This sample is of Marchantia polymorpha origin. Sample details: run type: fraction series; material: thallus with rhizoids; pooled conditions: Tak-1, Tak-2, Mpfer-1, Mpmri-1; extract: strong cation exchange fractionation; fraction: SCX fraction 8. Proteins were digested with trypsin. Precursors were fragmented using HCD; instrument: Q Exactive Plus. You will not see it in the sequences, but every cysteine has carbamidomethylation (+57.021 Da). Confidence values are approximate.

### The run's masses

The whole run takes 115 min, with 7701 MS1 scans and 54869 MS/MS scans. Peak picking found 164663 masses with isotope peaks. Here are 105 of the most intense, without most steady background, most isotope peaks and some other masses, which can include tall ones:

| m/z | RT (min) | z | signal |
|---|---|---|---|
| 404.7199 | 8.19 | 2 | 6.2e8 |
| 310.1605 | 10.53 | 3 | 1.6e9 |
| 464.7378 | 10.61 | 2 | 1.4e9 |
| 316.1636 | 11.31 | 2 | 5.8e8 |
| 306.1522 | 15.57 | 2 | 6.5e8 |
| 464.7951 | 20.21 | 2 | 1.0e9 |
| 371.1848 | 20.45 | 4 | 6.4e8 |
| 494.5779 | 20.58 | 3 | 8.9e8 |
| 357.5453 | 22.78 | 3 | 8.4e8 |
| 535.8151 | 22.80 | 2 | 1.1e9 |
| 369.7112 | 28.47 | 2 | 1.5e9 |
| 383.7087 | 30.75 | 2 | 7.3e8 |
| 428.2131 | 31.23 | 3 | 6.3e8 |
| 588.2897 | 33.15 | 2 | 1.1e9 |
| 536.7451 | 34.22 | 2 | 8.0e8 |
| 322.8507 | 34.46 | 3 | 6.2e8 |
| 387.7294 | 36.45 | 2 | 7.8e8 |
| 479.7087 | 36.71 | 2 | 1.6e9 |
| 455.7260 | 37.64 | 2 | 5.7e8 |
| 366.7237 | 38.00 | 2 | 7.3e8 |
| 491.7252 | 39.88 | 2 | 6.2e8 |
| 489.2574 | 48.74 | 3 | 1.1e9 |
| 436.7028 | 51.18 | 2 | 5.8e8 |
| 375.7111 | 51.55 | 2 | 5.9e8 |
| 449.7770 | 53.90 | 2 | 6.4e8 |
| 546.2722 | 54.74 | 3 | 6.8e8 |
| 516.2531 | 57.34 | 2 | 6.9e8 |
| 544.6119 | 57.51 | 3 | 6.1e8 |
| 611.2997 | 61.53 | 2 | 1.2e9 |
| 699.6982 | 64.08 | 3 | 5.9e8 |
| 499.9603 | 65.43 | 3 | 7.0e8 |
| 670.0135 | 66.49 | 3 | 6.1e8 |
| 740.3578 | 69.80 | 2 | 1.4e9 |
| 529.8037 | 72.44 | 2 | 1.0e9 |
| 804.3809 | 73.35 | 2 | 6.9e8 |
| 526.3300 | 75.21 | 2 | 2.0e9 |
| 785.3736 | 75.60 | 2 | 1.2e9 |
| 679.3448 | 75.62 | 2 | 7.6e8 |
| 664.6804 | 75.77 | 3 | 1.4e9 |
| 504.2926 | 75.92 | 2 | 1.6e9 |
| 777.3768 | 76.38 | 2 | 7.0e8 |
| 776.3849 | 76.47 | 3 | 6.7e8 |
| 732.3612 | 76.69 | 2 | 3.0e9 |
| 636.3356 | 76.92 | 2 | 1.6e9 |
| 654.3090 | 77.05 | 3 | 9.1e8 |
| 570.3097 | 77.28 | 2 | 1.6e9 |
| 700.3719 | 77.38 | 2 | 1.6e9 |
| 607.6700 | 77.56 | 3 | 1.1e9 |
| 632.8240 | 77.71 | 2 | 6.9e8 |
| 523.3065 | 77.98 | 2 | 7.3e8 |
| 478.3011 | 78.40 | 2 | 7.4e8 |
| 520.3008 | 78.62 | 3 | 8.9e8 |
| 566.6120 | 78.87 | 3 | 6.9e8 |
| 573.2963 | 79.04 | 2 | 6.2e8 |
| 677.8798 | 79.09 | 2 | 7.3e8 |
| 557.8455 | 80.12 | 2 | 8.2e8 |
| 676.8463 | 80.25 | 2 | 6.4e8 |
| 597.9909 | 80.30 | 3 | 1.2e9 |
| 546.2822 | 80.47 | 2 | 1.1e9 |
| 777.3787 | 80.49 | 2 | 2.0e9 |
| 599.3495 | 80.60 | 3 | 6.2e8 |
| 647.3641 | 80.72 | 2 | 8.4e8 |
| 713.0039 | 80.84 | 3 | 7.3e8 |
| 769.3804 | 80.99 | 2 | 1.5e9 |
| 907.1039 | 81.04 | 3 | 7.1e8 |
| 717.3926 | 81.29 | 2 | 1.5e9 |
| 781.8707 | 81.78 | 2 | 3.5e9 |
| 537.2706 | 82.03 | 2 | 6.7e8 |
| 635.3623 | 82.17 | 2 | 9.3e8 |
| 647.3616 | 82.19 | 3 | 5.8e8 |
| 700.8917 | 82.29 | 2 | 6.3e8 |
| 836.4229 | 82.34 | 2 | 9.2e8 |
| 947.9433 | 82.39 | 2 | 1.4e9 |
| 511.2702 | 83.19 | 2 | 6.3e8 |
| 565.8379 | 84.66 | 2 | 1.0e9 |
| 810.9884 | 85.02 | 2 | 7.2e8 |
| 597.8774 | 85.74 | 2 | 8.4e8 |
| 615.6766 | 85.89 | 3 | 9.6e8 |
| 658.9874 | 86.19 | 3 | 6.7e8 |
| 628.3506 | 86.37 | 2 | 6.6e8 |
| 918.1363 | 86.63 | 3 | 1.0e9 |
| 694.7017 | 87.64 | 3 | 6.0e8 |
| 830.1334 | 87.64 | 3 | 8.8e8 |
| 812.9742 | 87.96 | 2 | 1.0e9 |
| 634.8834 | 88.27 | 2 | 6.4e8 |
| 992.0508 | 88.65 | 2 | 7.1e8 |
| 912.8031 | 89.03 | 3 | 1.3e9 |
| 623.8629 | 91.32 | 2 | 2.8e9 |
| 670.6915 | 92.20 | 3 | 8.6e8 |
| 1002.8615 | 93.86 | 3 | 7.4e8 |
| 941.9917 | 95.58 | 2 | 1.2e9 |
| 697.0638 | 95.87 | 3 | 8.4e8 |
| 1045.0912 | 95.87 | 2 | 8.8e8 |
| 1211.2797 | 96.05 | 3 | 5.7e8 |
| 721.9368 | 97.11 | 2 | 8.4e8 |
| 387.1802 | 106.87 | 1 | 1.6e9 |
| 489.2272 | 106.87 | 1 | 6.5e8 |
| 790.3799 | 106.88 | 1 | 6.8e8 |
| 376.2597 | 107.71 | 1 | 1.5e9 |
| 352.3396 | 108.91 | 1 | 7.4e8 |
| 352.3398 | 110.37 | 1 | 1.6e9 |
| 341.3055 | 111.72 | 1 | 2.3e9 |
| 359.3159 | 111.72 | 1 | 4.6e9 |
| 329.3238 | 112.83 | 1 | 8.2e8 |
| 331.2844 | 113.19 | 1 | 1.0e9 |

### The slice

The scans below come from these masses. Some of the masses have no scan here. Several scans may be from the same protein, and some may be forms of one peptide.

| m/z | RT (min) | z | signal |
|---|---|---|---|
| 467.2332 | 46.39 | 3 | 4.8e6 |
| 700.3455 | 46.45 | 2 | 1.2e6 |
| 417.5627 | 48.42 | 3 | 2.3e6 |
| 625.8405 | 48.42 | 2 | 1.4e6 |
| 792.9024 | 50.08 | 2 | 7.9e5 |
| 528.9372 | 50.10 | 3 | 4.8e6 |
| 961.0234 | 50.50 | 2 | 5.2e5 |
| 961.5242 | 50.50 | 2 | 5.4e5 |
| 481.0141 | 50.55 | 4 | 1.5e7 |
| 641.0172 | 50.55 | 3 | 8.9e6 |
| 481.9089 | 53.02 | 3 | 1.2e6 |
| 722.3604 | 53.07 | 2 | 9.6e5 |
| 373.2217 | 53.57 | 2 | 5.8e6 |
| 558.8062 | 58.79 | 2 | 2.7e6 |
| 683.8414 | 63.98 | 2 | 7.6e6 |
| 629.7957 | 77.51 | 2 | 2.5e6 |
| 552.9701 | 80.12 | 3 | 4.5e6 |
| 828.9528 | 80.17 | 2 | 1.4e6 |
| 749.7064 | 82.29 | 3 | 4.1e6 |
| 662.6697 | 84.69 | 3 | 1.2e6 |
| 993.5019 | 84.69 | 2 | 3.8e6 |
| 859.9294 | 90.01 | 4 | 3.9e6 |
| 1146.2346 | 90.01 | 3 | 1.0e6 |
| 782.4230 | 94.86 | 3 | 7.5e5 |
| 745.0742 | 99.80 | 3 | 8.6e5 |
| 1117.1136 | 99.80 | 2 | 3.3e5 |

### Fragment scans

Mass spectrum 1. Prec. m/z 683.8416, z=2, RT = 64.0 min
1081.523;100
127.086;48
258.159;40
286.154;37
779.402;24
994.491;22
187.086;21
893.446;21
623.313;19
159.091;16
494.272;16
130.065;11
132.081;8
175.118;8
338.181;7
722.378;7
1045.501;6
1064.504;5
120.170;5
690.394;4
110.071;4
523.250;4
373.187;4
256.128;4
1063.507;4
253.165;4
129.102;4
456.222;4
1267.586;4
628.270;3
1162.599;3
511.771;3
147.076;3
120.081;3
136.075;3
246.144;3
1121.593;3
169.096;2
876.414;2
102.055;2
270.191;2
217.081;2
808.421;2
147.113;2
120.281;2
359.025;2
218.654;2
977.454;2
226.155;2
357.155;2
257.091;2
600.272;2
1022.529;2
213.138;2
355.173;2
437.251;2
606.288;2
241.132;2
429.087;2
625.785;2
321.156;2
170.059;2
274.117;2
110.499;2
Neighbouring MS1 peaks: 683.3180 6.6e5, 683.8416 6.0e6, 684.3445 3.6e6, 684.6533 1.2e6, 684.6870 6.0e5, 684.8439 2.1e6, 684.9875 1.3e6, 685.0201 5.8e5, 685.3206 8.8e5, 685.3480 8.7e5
Peak assignments: 175.12: y1 | 338.18: y2 | 437.25: y3 | 494.27: y4 | 623.31: y5 | 722.38: y6 | 779.40: y7 | 893.45: y8 | 994.49: y9 | 1081.52: y10 | 286.15: b2 | 373.19: b3 | 321.16: y2-NH3 | 606.29: y5-NH3 | 876.41: y8-NH3 | 1063.51: y10-H2O | 1064.50: y10-NH3 | 355.17: b3-H2O | 456.22: b4-H2O | 628.27: b6-NH3 | 258.16: a2 | 274.12: internal-WS | 102.06: Imm-E | 136.08: Imm-Y | 159.09: Imm-W
Assignment: VWSTNGVEGVYR
Estimated confidence: 99%
Source protein: leucine--tRNA ligase (Mp_3g22600, A0AAF6B3N6)

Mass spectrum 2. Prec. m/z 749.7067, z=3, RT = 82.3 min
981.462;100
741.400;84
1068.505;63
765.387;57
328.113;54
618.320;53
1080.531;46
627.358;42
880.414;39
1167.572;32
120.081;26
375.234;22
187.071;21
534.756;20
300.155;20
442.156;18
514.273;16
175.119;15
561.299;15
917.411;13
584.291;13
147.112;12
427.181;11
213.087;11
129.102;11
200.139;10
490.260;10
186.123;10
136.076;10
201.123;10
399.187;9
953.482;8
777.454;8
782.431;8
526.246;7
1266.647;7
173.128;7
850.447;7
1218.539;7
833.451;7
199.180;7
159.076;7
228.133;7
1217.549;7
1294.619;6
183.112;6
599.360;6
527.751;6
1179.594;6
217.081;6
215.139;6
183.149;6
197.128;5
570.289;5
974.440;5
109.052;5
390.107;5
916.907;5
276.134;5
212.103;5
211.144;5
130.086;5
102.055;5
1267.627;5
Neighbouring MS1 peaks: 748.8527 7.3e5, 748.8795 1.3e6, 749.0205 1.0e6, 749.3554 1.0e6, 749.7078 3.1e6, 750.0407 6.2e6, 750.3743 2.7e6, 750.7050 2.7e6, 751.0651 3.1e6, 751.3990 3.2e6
Peak assignments: 175.12: y1 | 375.23: y3 | 490.26: y4 | 561.30: y5 | 618.32: y6 | 765.39: y7 | 880.41: y8 | 981.46: y9 | 1080.53: y10 | 1179.59: y11 | 1294.62: y12 | 514.27: b5 | 627.36: b6 | 741.40: b7 | 953.48: b9 | 1068.51: b10 | 534.76: b10^2+ | 1167.57: b11 | 584.29: b11^2+ | 1266.65: b12 | 526.25: b10-NH3^2+ | 599.36: a6 | 159.08: internal-AD-CO | 173.13: internal-VT-CO | 183.11: internal-VT-H2O | 187.07: internal-AD | 200.14: internal-IN-CO | 201.12: internal-VT | 212.10: internal-NP | 213.09: internal-PD | 217.08: internal-TD | 228.13: internal-IN | 276.13: internal-FGA | 328.11: internal-PDD | 427.18: internal-PDDV | 442.16: internal-NPDD | 120.08: Imm-F
Assignment: SRGNVINPDDVVTDFGADSLR
Estimated confidence: 99%
Source protein: leucine--tRNA ligase (Mp_3g22600, A0AAF6B3N6)

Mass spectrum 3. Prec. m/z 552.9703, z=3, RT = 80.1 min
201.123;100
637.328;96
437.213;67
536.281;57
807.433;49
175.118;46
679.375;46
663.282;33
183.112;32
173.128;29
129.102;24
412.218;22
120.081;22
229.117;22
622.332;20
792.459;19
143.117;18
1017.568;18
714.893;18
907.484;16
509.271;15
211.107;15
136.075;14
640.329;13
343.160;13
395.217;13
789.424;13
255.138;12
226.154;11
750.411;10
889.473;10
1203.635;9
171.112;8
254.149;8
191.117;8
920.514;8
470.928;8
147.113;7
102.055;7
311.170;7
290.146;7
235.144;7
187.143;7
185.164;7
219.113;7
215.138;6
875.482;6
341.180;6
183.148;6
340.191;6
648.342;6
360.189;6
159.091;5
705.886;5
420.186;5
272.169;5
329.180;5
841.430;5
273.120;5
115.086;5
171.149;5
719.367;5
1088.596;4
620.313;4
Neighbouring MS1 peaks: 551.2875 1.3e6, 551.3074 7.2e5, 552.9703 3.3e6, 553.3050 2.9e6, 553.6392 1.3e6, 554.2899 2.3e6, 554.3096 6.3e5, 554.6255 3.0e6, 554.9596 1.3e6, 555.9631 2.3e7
Peak assignments: 175.12: y1 | 290.15: y2 | 437.21: y3 | 219.11: y3^2+ | 536.28: y4 | 637.33: y5 | 750.41: y6 | 807.43: y7 | 920.51: y8 | 1017.57: y9 | 1088.60: y10 | 1203.64: y11 | 714.89: y13^2+ | 229.12: b2 | 640.33: b6 | 907.48: b9 | 273.12: y2-NH3 | 420.19: y3-NH3 | 789.42: y7-H2O | 395.22: y7-H2O^2+ | 705.89: y13-H2O^2+ | 211.11: b2-H2O | 719.37: b7-H2O | 360.19: b7-H2O^2+ | 889.47: b9-H2O | 102.06: a1 | 201.12: a2 | 143.12: internal-LG-CO | 171.11: internal-LG | 187.14: internal-LT-CO | 215.14: internal-LT | 226.15: internal-PK | 341.18: internal-PKD | 412.22: internal-PKDA | 509.27: internal-PKDAP | 120.08: Imm-F
Assignment: EVPKDAPLGLTVFDR
Estimated confidence: 99%
Source protein: Rieske domain-containing protein (AXG93_1333s1100, A0A176WP47)

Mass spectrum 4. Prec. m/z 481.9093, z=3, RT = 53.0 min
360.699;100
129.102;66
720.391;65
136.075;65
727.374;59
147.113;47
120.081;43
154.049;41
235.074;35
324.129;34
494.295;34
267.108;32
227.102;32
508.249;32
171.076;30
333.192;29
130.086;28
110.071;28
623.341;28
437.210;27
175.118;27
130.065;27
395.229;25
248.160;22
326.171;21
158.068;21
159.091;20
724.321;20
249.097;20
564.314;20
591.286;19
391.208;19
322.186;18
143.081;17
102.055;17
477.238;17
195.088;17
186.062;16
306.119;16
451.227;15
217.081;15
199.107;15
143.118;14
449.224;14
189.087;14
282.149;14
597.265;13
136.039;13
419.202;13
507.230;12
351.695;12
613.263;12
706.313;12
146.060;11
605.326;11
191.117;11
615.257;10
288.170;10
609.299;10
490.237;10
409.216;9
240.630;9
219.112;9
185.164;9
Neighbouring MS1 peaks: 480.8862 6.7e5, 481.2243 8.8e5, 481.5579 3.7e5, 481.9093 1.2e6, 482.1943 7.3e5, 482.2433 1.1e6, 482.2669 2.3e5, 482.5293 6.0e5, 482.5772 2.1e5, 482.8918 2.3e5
Peak assignments: 147.11: y1 | 248.16: y2 | 395.23: y3 | 494.30: y4 | 623.34: y5 | 720.39: y6 | 360.70: y6^2+ | 267.11: b2 | 324.13: b3 | 437.21: b4 | 219.11: b4^2+ | 508.25: b5 | 609.30: b6 | 724.32: b7 | 129.10: y1-H2O | 130.09: y1-NH3 | 605.33: y5-H2O | 351.70: y6-H2O^2+ | 249.10: b2-H2O | 306.12: b3-H2O | 419.20: b4-H2O | 490.24: b5-H2O | 591.29: b6-H2O | 706.31: b7-H2O | 102.06: a1 | 409.22: a4 | 189.09: internal-TD-CO | 195.09: internal-HG | 199.11: internal-PE-CO | 217.08: internal-TD | 227.10: internal-PE | 326.17: internal-PEV | 110.07: Imm-H | 120.08: Imm-F
Assignment: EHGIATDPEVFTK
Estimated confidence: 99%
Source protein: L-lactate dehydrogenase (AXG93_4284s1060, A0A176VUI1)

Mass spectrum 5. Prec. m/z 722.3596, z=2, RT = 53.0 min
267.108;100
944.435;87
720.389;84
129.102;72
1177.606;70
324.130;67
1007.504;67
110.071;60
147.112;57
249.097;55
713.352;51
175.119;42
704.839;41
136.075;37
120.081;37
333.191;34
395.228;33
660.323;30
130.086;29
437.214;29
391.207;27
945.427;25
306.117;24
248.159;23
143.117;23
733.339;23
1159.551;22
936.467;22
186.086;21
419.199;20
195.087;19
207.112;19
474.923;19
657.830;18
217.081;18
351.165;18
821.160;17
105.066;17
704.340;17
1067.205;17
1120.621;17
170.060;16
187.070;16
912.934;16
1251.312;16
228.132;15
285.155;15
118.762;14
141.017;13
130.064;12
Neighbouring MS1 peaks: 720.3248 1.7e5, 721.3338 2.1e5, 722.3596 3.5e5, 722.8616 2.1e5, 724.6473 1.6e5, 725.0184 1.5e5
The same neutral mass as scan 4, at another charge and at about the same time. Shared peaks include that scan's b2, b3, b4, y1, y2, y3 and y6.
Peak assignments: 147.11: y1 | 248.16: y2 | 395.23: y3 | 720.39: y6 | 936.47: y8 | 1007.50: y9 | 1177.61: y11 | 657.83: y12^2+ | 267.11: b2 | 324.13: b3 | 437.21: b4 | 129.10: y1-H2O | 130.09: y1-NH3 | 249.10: b2-H2O | 306.12: b3-H2O | 419.20: b4-H2O | 713.35: precursor-H2O^2+ | 195.09: internal-HG | 217.08: internal-TD | 110.07: Imm-H | 120.08: Imm-F
Assignment: EHGIATDPEVFTK
Estimated confidence: 99%
Source protein: L-lactate dehydrogenase (AXG93_4284s1060, A0A176VUI1)

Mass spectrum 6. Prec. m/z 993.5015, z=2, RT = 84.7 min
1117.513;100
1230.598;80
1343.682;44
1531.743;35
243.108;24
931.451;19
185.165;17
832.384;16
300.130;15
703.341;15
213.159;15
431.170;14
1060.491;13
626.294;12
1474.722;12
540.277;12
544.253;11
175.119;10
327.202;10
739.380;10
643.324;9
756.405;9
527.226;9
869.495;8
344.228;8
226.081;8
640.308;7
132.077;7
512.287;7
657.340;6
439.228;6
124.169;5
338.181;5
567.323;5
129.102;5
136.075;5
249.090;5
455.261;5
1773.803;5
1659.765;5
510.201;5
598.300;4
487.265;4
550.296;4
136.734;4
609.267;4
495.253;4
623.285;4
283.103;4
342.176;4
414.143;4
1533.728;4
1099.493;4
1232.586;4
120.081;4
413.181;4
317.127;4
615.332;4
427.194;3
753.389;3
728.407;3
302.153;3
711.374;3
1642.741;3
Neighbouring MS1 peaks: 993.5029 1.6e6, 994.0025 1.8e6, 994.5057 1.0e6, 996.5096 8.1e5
Peak assignments: 175.12: y1 | 338.18: y2 | 439.23: y3 | 540.28: y4 | 703.34: y5 | 832.38: y6 | 931.45: y7 | 1060.49: y8 | 1117.51: y9 | 1230.60: y10 | 1343.68: y11 | 1474.72: y12 | 1531.74: y13 | 213.16: b2 | 327.20: b3 | 455.26: b4 | 512.29: b5 | 643.32: b6 | 756.41: b7 | 869.50: b8 | 495.25: b5-NH3 | 626.29: b6-NH3 | 739.38: b7-NH3 | 185.17: a2 | 615.33: a6 | 728.41: a7 | 243.11: internal-NQ | 300.13: internal-NQG | 302.15: internal-GMI | 317.13: internal-QGM | 342.18: internal-VNQ | 431.17: internal-NQGM | 136.08: Imm-Y
Assignment: LVNQGMILGEVEYTTYR
Estimated confidence: 99%
Source protein: leucine--tRNA ligase (Mp_3g22600, A0AAF6B3N6)

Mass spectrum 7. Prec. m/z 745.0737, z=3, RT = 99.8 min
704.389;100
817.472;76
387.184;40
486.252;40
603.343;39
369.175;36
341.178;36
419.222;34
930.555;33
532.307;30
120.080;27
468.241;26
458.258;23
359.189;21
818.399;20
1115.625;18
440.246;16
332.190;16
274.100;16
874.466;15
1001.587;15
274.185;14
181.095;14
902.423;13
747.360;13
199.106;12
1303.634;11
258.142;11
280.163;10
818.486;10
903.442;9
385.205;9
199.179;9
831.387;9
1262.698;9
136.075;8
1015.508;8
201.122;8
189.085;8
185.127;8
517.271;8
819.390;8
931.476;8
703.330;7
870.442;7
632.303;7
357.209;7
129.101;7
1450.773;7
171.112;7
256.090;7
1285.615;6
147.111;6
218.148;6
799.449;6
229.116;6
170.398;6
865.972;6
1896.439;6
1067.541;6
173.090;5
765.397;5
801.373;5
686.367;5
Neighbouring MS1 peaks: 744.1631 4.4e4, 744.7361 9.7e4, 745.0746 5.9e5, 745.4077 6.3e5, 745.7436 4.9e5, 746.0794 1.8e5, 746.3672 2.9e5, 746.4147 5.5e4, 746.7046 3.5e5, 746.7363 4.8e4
Peak assignments: 147.11: y1 | 218.15: y2 | 332.19: y3 | 419.22: y4 | 532.31: y5 | 603.34: y6 | 704.39: y7 | 817.47: y8 | 930.56: y9 | 1001.59: y10 | 1115.63: y11 | 1262.70: y12 | 1450.77: y14 | 874.47: y17^2+ | 274.10: b3 | 387.18: b4 | 486.25: b5 | 870.44: b9 | 1303.63: b13 | 129.10: y1-H2O | 201.12: y2-NH3 | 258.14: y5-NH3^2+ | 686.37: y7-H2O | 799.45: y8-H2O | 865.97: y17-NH3^2+ | 256.09: b3-H2O | 369.18: b4-H2O | 468.24: b5-H2O | 765.40: b8-H2O | 1285.62: b13-H2O | 189.09: a2 | 359.19: a4 | 458.26: a5 | 171.11: internal-GL | 173.09: internal-TA | 181.10: internal-PT-H2O | 185.13: internal-AL | 199.11: internal-PT | 357.21: internal-SGLV | 385.21: internal-PTVS | 120.08: Imm-F
Assignment: ESGLVPTVSTFNALITALSNAK
Estimated confidence: 99%
Source protein: PROP1-like PPR domain-containing protein (AXG93_1615s1390, A0A176VWG0)

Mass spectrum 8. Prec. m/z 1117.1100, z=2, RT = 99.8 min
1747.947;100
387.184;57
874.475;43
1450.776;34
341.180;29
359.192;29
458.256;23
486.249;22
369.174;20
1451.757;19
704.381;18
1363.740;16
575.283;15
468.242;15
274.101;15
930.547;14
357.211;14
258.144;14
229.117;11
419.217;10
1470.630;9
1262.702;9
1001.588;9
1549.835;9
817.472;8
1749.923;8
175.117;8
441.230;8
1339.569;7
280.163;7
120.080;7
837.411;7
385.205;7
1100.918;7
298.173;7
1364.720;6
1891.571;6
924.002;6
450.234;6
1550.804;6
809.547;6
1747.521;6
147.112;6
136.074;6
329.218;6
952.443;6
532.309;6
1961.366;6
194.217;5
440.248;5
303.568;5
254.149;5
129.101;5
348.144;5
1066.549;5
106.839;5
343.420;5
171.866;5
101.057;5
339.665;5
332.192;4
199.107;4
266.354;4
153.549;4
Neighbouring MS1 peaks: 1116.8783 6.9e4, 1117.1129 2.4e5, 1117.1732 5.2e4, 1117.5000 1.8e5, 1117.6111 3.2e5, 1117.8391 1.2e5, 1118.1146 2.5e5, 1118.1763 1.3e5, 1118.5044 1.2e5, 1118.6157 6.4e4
The same neutral mass as scan 7, at another charge and at about the same time. The peaks in common include that scan's y5, y7, y8, y9, y10, y12, y14 and y17^2+.
Peak assignments: 147.11: y1 | 332.19: y3 | 419.22: y4 | 532.31: y5 | 704.38: y7 | 817.47: y8 | 930.55: y9 | 1001.59: y10 | 1262.70: y12 | 1363.74: y13 | 1450.78: y14 | 1549.84: y15 | 1747.95: y17 | 874.48: y17^2+ | 924.00: y18^2+ | 274.10: b3 | 387.18: b4 | 486.25: b5 | 129.10: y1-H2O | 369.17: b4-H2O | 468.24: b5-H2O | 458.26: a5 | 199.11: internal-PT | 258.14: internal-SGL | 280.16: internal-VPT-H2O | 298.17: internal-VPT | 357.21: internal-SGLV | 385.21: internal-PTVS | 120.08: Imm-F
Assignment: ESGLVPTVSTFNALITALSNAK
Estimated confidence: 99%
Source protein: PROP1-like PPR domain-containing protein (AXG93_1615s1390, A0A176VWG0)

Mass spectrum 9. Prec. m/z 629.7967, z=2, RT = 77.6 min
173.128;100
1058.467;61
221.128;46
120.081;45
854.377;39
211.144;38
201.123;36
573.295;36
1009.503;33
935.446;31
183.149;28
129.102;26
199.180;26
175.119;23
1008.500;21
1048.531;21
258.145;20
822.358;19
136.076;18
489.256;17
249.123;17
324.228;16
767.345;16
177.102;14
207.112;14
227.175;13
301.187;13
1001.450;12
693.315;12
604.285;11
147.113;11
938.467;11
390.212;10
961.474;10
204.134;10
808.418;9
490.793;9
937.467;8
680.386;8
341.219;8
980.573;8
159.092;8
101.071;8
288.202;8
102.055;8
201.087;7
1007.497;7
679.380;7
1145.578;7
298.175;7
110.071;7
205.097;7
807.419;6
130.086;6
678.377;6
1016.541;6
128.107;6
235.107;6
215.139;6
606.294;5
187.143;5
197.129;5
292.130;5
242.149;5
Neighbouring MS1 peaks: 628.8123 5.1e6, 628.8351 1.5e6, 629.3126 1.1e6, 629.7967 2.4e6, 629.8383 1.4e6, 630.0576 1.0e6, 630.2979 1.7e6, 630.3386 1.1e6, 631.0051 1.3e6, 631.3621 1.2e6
Peak assignments: 175.12: y1 | 489.26: y3 | 604.29: y4 | 767.35: y5 | 854.38: y6 | 1001.45: y7 | 1058.47: y8 | 201.12: b2 | 258.15: b3 | 173.13: a2 | 292.13: internal-GFS | 101.07: Imm-Q | 120.08: Imm-F | 136.08: Imm-Y | 159.09: Imm-W
Assignment: SLGFSYDWQR
Estimated confidence: 99%
Source protein: leucine--tRNA ligase (Mp_3g22600, A0AAF6B3N6)

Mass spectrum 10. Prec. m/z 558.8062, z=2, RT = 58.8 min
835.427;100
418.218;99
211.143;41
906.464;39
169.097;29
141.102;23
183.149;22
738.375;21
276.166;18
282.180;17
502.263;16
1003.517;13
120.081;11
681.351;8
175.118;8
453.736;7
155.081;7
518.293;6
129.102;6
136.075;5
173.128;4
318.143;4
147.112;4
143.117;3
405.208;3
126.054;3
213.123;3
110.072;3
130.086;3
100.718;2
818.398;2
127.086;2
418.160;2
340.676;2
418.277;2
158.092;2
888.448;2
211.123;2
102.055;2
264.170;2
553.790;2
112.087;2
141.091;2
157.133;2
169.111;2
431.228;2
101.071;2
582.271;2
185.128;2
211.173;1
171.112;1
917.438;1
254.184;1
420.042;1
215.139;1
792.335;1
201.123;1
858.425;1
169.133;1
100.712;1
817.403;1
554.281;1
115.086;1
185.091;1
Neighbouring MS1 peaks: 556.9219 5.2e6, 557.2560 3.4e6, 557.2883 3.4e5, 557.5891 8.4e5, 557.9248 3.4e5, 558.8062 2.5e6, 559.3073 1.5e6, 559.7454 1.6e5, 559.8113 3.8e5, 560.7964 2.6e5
Peak assignments: 175.12: y1 | 276.17: y2 | 405.21: y3 | 518.29: y4 | 681.35: y5 | 738.38: y6 | 835.43: y7 | 418.22: y7^2+ | 906.46: y8 | 453.74: y8^2+ | 1003.52: y9 | 502.26: y9^2+ | 211.14: b2 | 282.18: b3 | 158.09: y1-NH3 | 818.40: y7-NH3 | 888.45: y8-H2O | 264.17: b3-H2O | 183.15: a2 | 254.18: a3 | 127.09: internal-PG-CO | 141.10: internal-PA-CO | 155.08: internal-PG | 169.10: internal-PA | 318.14: internal-PGY | 431.23: internal-PGYL | 102.06: Imm-E | 112.09: Imm-R-NH3 | 136.08: Imm-Y
Assignment: LPAPGYLETR
Estimated confidence: 99%
Source protein: PROP1-like PPR domain-containing protein (AXG93_1615s1390, A0A176VWG0)

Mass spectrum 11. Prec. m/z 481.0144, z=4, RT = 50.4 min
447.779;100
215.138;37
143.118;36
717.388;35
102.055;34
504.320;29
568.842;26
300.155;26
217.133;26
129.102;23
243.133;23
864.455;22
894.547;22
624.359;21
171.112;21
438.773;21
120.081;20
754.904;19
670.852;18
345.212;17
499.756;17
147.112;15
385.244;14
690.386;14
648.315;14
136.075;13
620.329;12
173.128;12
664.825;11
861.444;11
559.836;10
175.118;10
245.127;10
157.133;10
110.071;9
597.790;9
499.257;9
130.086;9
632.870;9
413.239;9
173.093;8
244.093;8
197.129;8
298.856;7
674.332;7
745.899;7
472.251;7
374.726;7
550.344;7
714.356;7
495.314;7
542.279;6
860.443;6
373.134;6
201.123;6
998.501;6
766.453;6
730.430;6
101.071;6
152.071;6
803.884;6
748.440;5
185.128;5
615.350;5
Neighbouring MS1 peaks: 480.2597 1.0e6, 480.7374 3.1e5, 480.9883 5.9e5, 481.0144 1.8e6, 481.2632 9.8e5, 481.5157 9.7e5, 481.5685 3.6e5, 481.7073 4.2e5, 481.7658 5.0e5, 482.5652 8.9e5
Peak assignments: 147.11: y1 | 345.21: y3 | 894.55: y8 | 447.78: y8^2+ | 298.86: y8^3+ | 504.32: y9^2+ | 568.84: y10^2+ | 632.87: y11^2+ | 690.39: y12^2+ | 754.90: y13^2+ | 243.13: b2 | 300.16: b3 | 413.24: b4 | 542.28: b5 | 129.10: y1-H2O | 130.09: y1-NH3 | 438.77: y8-H2O^2+ | 495.31: y9-H2O^2+ | 559.84: y10-H2O^2+ | 624.36: y11-NH3^2+ | 745.90: y13-H2O^2+ | 215.14: a2 | 385.24: a4 | 143.12: internal-GL-CO | 171.11: internal-GL | 244.09: internal-DQ | 373.13: internal-EDQ | 550.34: internal-PARPK | 101.07: Imm-Q | 102.06: Imm-E
Assignment: LEGLEDQELPARPKPTK
Estimated confidence: 99%
Source protein: L-lactate dehydrogenase (AXG93_4284s1060, A0A176VUI1)

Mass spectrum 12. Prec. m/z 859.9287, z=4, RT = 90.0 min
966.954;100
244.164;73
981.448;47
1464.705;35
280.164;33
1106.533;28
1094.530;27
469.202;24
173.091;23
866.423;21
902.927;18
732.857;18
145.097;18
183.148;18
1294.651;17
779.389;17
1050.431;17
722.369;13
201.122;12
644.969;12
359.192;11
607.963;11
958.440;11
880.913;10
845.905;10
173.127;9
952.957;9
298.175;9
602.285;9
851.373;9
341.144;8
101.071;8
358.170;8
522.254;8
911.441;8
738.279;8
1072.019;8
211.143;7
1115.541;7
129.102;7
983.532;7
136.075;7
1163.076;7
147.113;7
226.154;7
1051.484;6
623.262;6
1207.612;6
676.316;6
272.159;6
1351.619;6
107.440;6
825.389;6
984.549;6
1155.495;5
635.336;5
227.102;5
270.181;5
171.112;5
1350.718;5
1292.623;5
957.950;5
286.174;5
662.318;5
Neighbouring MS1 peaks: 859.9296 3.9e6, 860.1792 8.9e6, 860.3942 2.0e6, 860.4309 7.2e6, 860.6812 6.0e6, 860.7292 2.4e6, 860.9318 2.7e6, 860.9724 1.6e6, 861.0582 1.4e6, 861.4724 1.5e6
Peak assignments: 147.11: y1 | 244.16: y2 | 359.19: y3 | 522.25: y4 | 635.34: y5 | 722.37: y6 | 779.39: y7 | 866.42: y8 | 981.45: y9 | 1094.53: y10 | 1207.61: y11 | 1294.65: y12 | 173.09: b2 | 286.17: b3 | 1351.62: b12 | 676.32: b12^2+ | 1464.71: b13 | 732.86: b13^2+ | 845.91: b15^2+ | 902.93: b16^2+ | 602.29: b16^3+ | 966.95: b17^2+ | 644.97: b17^3+ | 1072.02: b19^2+ | 1115.54: b20^2+ | 129.10: y1-H2O | 226.15: y2-H2O | 957.95: b17-H2O^2+ | 958.44: b17-NH3^2+ | 1106.53: b20-H2O^2+ | 1163.08: b21-H2O^2+ | 145.10: a2 | 173.13: internal-SL-CO | 183.15: internal-IP-CO | 201.12: internal-SL | 211.14: internal-IP | 227.10: internal-PE | 280.16: internal-PLS-H2O | 298.18: internal-PLS | 341.14: internal-PEN | 469.20: internal-PENQ | 101.07: Imm-Q | 136.08: Imm-Y
Assignment: TALEDSLFAHHEIPENQPLSILDSGSLYDPK
Estimated confidence: 99%
Source protein: PROP1-like PPR domain-containing protein (AXG93_1615s1390, A0A176VWG0)

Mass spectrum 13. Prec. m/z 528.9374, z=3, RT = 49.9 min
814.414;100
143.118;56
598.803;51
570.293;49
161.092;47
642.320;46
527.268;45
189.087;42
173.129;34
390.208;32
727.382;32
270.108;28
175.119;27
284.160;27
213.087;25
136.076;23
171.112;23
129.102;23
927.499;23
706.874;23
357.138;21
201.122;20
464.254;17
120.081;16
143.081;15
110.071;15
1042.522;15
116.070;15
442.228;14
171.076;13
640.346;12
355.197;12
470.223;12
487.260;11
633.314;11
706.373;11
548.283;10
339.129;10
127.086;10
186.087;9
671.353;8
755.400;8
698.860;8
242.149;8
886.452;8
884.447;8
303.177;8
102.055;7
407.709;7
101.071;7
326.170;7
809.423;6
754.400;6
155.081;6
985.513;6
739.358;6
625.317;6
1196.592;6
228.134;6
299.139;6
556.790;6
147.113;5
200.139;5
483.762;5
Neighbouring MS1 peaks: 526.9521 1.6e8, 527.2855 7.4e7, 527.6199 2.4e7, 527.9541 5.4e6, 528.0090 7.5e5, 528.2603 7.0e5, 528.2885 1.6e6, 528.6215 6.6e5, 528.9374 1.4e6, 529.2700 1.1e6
Peak assignments: 175.12: y1 | 303.18: y2 | 390.21: y3 | 527.27: y4 | 640.35: y5 | 727.38: y6 | 814.41: y7 | 407.71: y7^2+ | 927.50: y8 | 464.25: y8^2+ | 1042.52: y9 | 570.29: y10^2+ | 1196.59: y11 | 598.80: y11^2+ | 642.32: y12^2+ | 698.86: y13^2+ | 189.09: b2 | 633.31: y12-H2O^2+ | 171.08: b2-H2O | 284.16: b3-H2O | 161.09: a2 | 127.09: internal-GP-CO | 155.08: internal-GP | 173.13: internal-SL-CO | 201.12: internal-SL | 213.09: internal-PD | 270.11: internal-GPD | 326.17: internal-PDI | 355.20: internal-LSGP | 357.14: internal-SGPD | 101.07: Imm-Q | 110.07: Imm-H
Assignment: TSLSGPDISSIHSQR
Estimated confidence: 99%
Source protein: PROP1-like PPR domain-containing protein (AXG93_1615s1390, A0A176VWG0)

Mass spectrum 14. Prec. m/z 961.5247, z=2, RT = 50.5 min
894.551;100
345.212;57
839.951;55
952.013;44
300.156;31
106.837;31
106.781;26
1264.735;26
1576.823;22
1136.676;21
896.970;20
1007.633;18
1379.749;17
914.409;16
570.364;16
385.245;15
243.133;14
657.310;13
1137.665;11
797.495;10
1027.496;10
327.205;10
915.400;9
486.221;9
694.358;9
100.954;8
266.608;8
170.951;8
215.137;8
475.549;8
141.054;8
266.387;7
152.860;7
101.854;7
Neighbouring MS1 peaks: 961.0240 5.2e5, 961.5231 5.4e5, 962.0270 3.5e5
Peak assignments: 345.21: y3 | 570.36: y5 | 797.50: y7 | 894.55: y8 | 1007.63: y9 | 1136.68: y10 | 1264.74: y11 | 1379.75: y12 | 839.95: y15^2+ | 243.13: b2 | 300.16: b3 | 657.31: b6 | 914.41: b8 | 1027.50: b9 | 1576.82: b14 | 327.21: y3-H2O | 215.14: a2 | 952.01: precursor-H2O^2+ | 486.22: internal-LEDQ
Assignment: LEGLEDQELPARPKPTK picked at isotope +1
Estimated confidence: 99%
Source protein: L-lactate dehydrogenase (AXG93_4284s1060, A0A176VUI1)

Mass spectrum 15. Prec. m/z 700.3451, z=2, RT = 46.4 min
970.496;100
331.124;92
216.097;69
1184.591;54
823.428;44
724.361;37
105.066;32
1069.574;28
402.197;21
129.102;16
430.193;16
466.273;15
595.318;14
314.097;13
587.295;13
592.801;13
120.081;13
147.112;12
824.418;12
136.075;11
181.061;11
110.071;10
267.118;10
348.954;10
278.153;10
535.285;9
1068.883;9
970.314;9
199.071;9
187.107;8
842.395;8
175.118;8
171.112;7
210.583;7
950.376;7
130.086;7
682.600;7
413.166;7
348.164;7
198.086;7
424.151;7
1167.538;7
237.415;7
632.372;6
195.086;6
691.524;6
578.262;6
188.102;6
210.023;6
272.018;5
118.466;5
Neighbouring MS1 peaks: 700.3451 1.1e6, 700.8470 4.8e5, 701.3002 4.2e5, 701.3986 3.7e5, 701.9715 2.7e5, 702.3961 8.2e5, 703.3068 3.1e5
Peak assignments: 147.11: y1 | 466.27: y3 | 595.32: y4 | 724.36: y5 | 823.43: y6 | 970.50: y7 | 1069.57: y8 | 535.29: y8^2+ | 1184.59: y9 | 592.80: y9^2+ | 216.10: b2 | 331.12: b3 | 430.19: b4 | 129.10: y1-H2O | 130.09: y1-NH3 | 198.09: b2-H2O | 199.07: b2-NH3 | 314.10: b3-NH3 | 413.17: b4-NH3 | 188.10: a2 | 402.20: a4 | 120.08: Imm-F | 136.08: Imm-Y
Assignment: SQDVFVEEYRK
Estimated confidence: 99%
Source protein: Rieske domain-containing protein (AXG93_1333s1100, A0A176WP47)

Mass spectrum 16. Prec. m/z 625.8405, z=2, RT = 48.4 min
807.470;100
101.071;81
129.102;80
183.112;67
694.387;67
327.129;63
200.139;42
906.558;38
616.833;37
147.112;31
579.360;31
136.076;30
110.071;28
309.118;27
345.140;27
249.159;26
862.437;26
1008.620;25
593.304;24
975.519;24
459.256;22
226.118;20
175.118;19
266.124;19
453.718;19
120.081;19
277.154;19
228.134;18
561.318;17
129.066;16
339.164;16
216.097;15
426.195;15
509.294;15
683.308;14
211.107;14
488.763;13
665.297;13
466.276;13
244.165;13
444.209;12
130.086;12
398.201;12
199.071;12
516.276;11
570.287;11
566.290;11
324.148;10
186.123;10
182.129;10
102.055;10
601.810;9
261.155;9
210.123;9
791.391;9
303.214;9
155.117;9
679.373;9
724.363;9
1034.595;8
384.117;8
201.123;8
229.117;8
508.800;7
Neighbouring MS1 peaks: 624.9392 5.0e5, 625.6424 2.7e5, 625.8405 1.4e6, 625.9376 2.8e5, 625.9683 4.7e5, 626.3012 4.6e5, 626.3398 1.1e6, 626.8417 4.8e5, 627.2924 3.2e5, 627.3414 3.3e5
Peak assignments: 147.11: y1 | 303.21: y2 | 466.28: y3 | 579.36: y4 | 694.39: y5 | 807.47: y6 | 1034.60: y8 | 561.32: y9^2+ | 345.14: b3 | 444.21: b4 | 129.10: y1-H2O | 130.09: y1-NH3 | 508.80: y8-H2O^2+ | 509.29: y8-NH3^2+ | 199.07: b2-H2O | 327.13: b3-H2O | 426.20: b4-H2O | 102.06: a1 | 616.83: precursor-H2O^2+ | 101.07: Imm-Q | 136.08: Imm-Y
Assignment: ESQVLDIYRK
Estimated confidence: 99%
Source protein: PROP1-like PPR domain-containing protein (AXG93_1615s1390, A0A176VWG0)

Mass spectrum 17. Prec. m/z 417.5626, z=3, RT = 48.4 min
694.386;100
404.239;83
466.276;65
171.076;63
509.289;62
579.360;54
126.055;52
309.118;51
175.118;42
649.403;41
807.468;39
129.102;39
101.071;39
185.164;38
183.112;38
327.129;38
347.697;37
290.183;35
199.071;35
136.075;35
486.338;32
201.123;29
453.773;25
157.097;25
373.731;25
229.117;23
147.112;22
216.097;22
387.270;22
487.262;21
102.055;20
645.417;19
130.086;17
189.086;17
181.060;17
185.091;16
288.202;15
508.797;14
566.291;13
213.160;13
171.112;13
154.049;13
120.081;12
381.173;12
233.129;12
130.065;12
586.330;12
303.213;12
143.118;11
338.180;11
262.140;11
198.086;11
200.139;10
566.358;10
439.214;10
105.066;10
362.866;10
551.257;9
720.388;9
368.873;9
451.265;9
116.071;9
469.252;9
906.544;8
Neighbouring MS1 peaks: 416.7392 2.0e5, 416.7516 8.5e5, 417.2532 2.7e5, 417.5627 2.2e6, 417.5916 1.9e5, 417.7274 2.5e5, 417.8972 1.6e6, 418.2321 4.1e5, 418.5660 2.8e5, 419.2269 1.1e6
The same neutral mass as scan 16, at another charge and at about the same time. Recurring here: scan 16's y1, y2, y3, y4, y5 and y6.
Peak assignments: 147.11: y1 | 303.21: y2 | 466.28: y3 | 579.36: y4 | 290.18: y4^2+ | 694.39: y5 | 347.70: y5^2+ | 807.47: y6 | 404.24: y6^2+ | 906.54: y7 | 453.77: y7^2+ | 129.10: y1-H2O | 130.09: y1-NH3 | 508.80: y8-H2O^2+ | 509.29: y8-NH3^2+ | 199.07: b2-H2O | 327.13: b3-H2O | 102.06: a1 | 189.09: a2 | 185.16: internal-VL-CO | 198.09: internal-SQ-H2O | 201.12: internal-LD-CO | 213.16: internal-VL | 216.10: internal-SQ | 229.12: internal-LD | 101.07: Imm-Q | 136.08: Imm-Y
Assignment: ESQVLDIYRK
Estimated confidence: 99%
Source protein: PROP1-like PPR domain-containing protein (AXG93_1615s1390, A0A176VWG0)

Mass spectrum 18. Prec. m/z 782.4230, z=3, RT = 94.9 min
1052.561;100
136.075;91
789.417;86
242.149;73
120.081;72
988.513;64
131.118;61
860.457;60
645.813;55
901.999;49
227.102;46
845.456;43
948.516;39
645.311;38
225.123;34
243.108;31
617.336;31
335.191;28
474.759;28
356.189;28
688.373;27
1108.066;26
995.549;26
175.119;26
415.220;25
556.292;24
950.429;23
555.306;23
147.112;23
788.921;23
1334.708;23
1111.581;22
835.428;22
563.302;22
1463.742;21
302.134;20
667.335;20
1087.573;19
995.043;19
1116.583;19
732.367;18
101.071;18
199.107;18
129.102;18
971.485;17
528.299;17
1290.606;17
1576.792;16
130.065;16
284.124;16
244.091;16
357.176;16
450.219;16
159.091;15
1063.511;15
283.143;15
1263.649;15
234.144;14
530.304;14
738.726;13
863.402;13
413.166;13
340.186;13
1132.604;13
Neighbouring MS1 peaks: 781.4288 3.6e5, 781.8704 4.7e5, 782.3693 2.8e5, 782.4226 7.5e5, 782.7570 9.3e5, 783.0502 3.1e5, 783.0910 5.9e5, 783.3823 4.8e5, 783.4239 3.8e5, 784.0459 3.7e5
Peak assignments: 147.11: y1 | 234.14: y2 | 335.19: y3 | 450.22: y4 | 563.30: y5 | 1132.60: y10 | 1263.65: y11 | 1334.71: y12 | 1463.74: y13 | 732.37: y13^2+ | 788.92: y14^2+ | 845.46: y15^2+ | 902.00: y16^2+ | 995.04: y18^2+ | 1052.56: y19^2+ | 1116.58: y20^2+ | 242.15: b2 | 357.18: b3 | 948.52: b17^2+ | 129.10: y1-H2O | 1108.07: y20-NH3^2+ | 225.12: b2-NH3 | 284.12: internal-DSV-H2O | 302.13: internal-DSV | 415.22: internal-DSVL | 101.07: Imm-Q | 995.55: y18^2+ isotope
Assignment: IQDSVLLLEAMDKVNILDTSK
Estimated confidence: 99%
Source protein: PROP1-like PPR domain-containing protein (AXG93_1615s1390, A0A176VWG0)

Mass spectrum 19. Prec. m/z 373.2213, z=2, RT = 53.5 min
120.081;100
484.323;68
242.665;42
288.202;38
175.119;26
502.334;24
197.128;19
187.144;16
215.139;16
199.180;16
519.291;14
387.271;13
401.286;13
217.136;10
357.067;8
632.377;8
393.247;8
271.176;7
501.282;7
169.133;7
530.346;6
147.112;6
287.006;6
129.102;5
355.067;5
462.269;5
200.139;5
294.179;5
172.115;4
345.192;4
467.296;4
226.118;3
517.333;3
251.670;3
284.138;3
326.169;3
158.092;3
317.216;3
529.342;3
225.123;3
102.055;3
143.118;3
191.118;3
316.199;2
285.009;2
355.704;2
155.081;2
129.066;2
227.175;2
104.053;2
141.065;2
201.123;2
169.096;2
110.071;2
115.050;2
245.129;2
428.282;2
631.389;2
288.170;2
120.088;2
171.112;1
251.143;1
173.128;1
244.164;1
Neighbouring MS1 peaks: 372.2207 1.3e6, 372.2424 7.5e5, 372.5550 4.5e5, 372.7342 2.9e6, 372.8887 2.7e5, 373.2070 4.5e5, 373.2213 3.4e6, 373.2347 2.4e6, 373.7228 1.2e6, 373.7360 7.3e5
Peak assignments: 175.12: y1 | 288.20: y2 | 387.27: y3 | 484.32: y4 | 242.67: y4^2+ | 631.39: y5 | 316.20: y5^2+ | 115.05: b2 | 158.09: y1-NH3 | 271.18: y2-NH3 | 467.30: y4-NH3 | 169.13: internal-PV-CO | 197.13: internal-PV | 245.13: internal-FP | 120.08: Imm-F
Assignment: GGFPVIR
Estimated confidence: 99%
Source protein: leucine--tRNA ligase (Mp_3g22600, A0AAF6B3N6)

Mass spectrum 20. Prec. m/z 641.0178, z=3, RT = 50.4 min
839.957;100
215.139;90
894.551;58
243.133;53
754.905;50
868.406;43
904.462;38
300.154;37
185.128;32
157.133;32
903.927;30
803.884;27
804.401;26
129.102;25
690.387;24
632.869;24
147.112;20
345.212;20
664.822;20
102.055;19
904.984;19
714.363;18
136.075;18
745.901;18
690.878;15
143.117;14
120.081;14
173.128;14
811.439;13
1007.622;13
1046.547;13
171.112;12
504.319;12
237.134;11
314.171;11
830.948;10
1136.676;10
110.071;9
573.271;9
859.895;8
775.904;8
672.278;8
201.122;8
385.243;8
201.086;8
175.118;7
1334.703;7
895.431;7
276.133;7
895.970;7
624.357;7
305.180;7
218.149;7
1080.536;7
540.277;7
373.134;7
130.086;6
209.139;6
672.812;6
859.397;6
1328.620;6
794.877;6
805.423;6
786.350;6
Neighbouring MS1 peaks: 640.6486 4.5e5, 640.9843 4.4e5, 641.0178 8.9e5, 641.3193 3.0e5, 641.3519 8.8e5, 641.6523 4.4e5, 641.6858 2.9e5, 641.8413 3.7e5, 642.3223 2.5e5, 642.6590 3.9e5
The same neutral mass as scan 11, in a different charge state and at about the same time. Recurring here: that scan's b3, y1, y3, y8, y9^2+, y11^2+, y12^2+ and y13^2+.
Peak assignments: 147.11: y1 | 345.21: y3 | 894.55: y8 | 504.32: y9^2+ | 1136.68: y10 | 632.87: y11^2+ | 690.39: y12^2+ | 754.91: y13^2+ | 811.44: y14^2+ | 839.96: y15^2+ | 243.13: b2 | 300.15: b3 | 129.10: y1-H2O | 130.09: y1-NH3 | 624.36: y11-NH3^2+ | 745.90: y13-H2O^2+ | 830.95: y15-H2O^2+ | 895.97: y16-NH3^2+ | 215.14: a2 | 143.12: internal-GL-CO | 171.11: internal-GL | 373.13: internal-EDQ | 102.06: Imm-E
Assignment: LEGLEDQELPARPKPTK
Estimated confidence: 99%
Source protein: L-lactate dehydrogenase (AXG93_4284s1060, A0A176VUI1)

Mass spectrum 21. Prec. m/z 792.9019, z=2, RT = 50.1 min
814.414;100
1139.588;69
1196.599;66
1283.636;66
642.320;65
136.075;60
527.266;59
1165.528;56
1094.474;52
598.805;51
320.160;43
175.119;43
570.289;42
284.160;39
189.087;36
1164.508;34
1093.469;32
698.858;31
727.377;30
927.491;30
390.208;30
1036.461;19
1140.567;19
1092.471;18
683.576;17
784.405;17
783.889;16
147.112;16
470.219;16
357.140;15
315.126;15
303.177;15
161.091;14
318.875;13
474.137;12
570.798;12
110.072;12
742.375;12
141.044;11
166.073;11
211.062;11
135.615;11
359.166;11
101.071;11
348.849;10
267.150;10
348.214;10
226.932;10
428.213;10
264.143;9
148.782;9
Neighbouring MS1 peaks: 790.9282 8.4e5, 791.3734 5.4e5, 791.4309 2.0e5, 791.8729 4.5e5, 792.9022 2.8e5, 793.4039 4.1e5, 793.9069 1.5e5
Same neutral mass as scan 13, at another charge and at about the same time. Recurring here: scan 13's y6, y7, y8, y10^2+, y11, y11^2+, y12^2+ and y13^2+.
Peak assignments: 175.12: y1 | 303.18: y2 | 390.21: y3 | 527.27: y4 | 727.38: y6 | 814.41: y7 | 927.49: y8 | 1139.59: y10 | 570.29: y10^2+ | 1196.60: y11 | 598.81: y11^2+ | 1283.64: y12 | 642.32: y12^2+ | 698.86: y13^2+ | 742.38: y14^2+ | 189.09: b2 | 284.16: b3-H2O | 428.21: b5-H2O | 161.09: a2 | 783.89: precursor-H2O^2+ | 357.14: internal-SGPD | 101.07: Imm-Q | 110.07: Imm-H
Assignment: TSLSGPDISSIHSQR
Estimated confidence: 99%
Source protein: PROP1-like PPR domain-containing protein (AXG93_1615s1390, A0A176VWG0)

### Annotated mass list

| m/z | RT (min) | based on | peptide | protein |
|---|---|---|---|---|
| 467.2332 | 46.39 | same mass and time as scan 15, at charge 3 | SQDVFVEEYRK | Rieske domain-containing protein (A0A176WP47) |
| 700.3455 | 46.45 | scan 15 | SQDVFVEEYRK | Rieske domain-containing protein (A0A176WP47) |
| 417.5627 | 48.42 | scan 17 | ESQVLDIYRK | PROP1-like PPR domain-containing protein (A0A176VWG0) |
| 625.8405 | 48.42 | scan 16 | ESQVLDIYRK | PROP1-like PPR domain-containing protein (A0A176VWG0) |
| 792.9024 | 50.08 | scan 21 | TSLSGPDISSIHSQR | PROP1-like PPR domain-containing protein (A0A176VWG0) |
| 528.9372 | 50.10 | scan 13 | TSLSGPDISSIHSQR | PROP1-like PPR domain-containing protein (A0A176VWG0) |
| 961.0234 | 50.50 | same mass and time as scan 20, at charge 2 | LEGLEDQELPARPKPTK | L-lactate dehydrogenase (A0A176VUI1) |
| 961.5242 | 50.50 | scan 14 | LEGLEDQELPARPKPTK picked at isotope +1 | L-lactate dehydrogenase (A0A176VUI1) |
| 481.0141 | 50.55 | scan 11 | LEGLEDQELPARPKPTK | L-lactate dehydrogenase (A0A176VUI1) |
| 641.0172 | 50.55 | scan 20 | LEGLEDQELPARPKPTK | L-lactate dehydrogenase (A0A176VUI1) |
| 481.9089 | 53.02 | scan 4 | EHGIATDPEVFTK | L-lactate dehydrogenase (A0A176VUI1) |
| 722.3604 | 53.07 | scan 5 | EHGIATDPEVFTK | L-lactate dehydrogenase (A0A176VUI1) |
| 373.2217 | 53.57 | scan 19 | GGFPVIR | leucine--tRNA ligase (A0AAF6B3N6) |
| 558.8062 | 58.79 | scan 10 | LPAPGYLETR | PROP1-like PPR domain-containing protein (A0A176VWG0) |
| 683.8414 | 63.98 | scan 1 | VWSTNGVEGVYR | leucine--tRNA ligase (A0AAF6B3N6) |
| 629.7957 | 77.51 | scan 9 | SLGFSYDWQR | leucine--tRNA ligase (A0AAF6B3N6) |
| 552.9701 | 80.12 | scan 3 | EVPKDAPLGLTVFDR | Rieske domain-containing protein (A0A176WP47) |
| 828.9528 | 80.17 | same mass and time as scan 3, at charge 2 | EVPKDAPLGLTVFDR | Rieske domain-containing protein (A0A176WP47) |
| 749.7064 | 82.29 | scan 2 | SRGNVINPDDVVTDFGADSLR | leucine--tRNA ligase (A0AAF6B3N6) |
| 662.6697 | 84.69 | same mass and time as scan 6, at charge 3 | LVNQGMILGEVEYTTYR | leucine--tRNA ligase (A0AAF6B3N6) |
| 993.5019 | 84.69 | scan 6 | LVNQGMILGEVEYTTYR | leucine--tRNA ligase (A0AAF6B3N6) |
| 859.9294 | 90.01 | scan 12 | TALEDSLFAHHEIPENQPLSILDSGSLYDPK | PROP1-like PPR domain-containing protein (A0A176VWG0) |
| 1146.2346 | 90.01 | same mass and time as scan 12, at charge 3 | TALEDSLFAHHEIPENQPLSILDSGSLYDPK | PROP1-like PPR domain-containing protein (A0A176VWG0) |
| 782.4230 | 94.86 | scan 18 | IQDSVLLLEAMDKVNILDTSK | PROP1-like PPR domain-containing protein (A0A176VWG0) |
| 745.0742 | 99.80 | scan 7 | ESGLVPTVSTFNALITALSNAK | PROP1-like PPR domain-containing protein (A0A176VWG0) |
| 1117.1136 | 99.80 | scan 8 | ESGLVPTVSTFNALITALSNAK | PROP1-like PPR domain-containing protein (A0A176VWG0) |

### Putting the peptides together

- Scans 1, 2, 6, 9 and 19: 5 peptides of leucine--tRNA ligase (Mp_3g22600, A0AAF6B3N6). These scans cover residues 254-263, 319-325, 720-736, 789-809 and 823-834 of its 1019 residues.
- Scans 3 and 15: 2 peptides of Rieske domain-containing protein (AXG93_1333s1100, A0A176WP47). These scans cover residues 133-147 and 432-442 of its 582 residues.
- Scans 4, 5, 11, 14 and 20: 2 peptides of L-lactate dehydrogenase (AXG93_4284s1060, A0A176VUI1). These scans cover residues 105-121 and 316-328 of its 431 residues.
- Scans 7, 8, 10, 12, 13, 16, 17, 18 and 21: 6 peptides of PROP1-like PPR domain-containing protein (AXG93_1615s1390, A0A176VWG0). These scans cover residues 121-135, 419-439, 745-766, 840-849, 904-934 and 1110-1119 of its 1175 residues.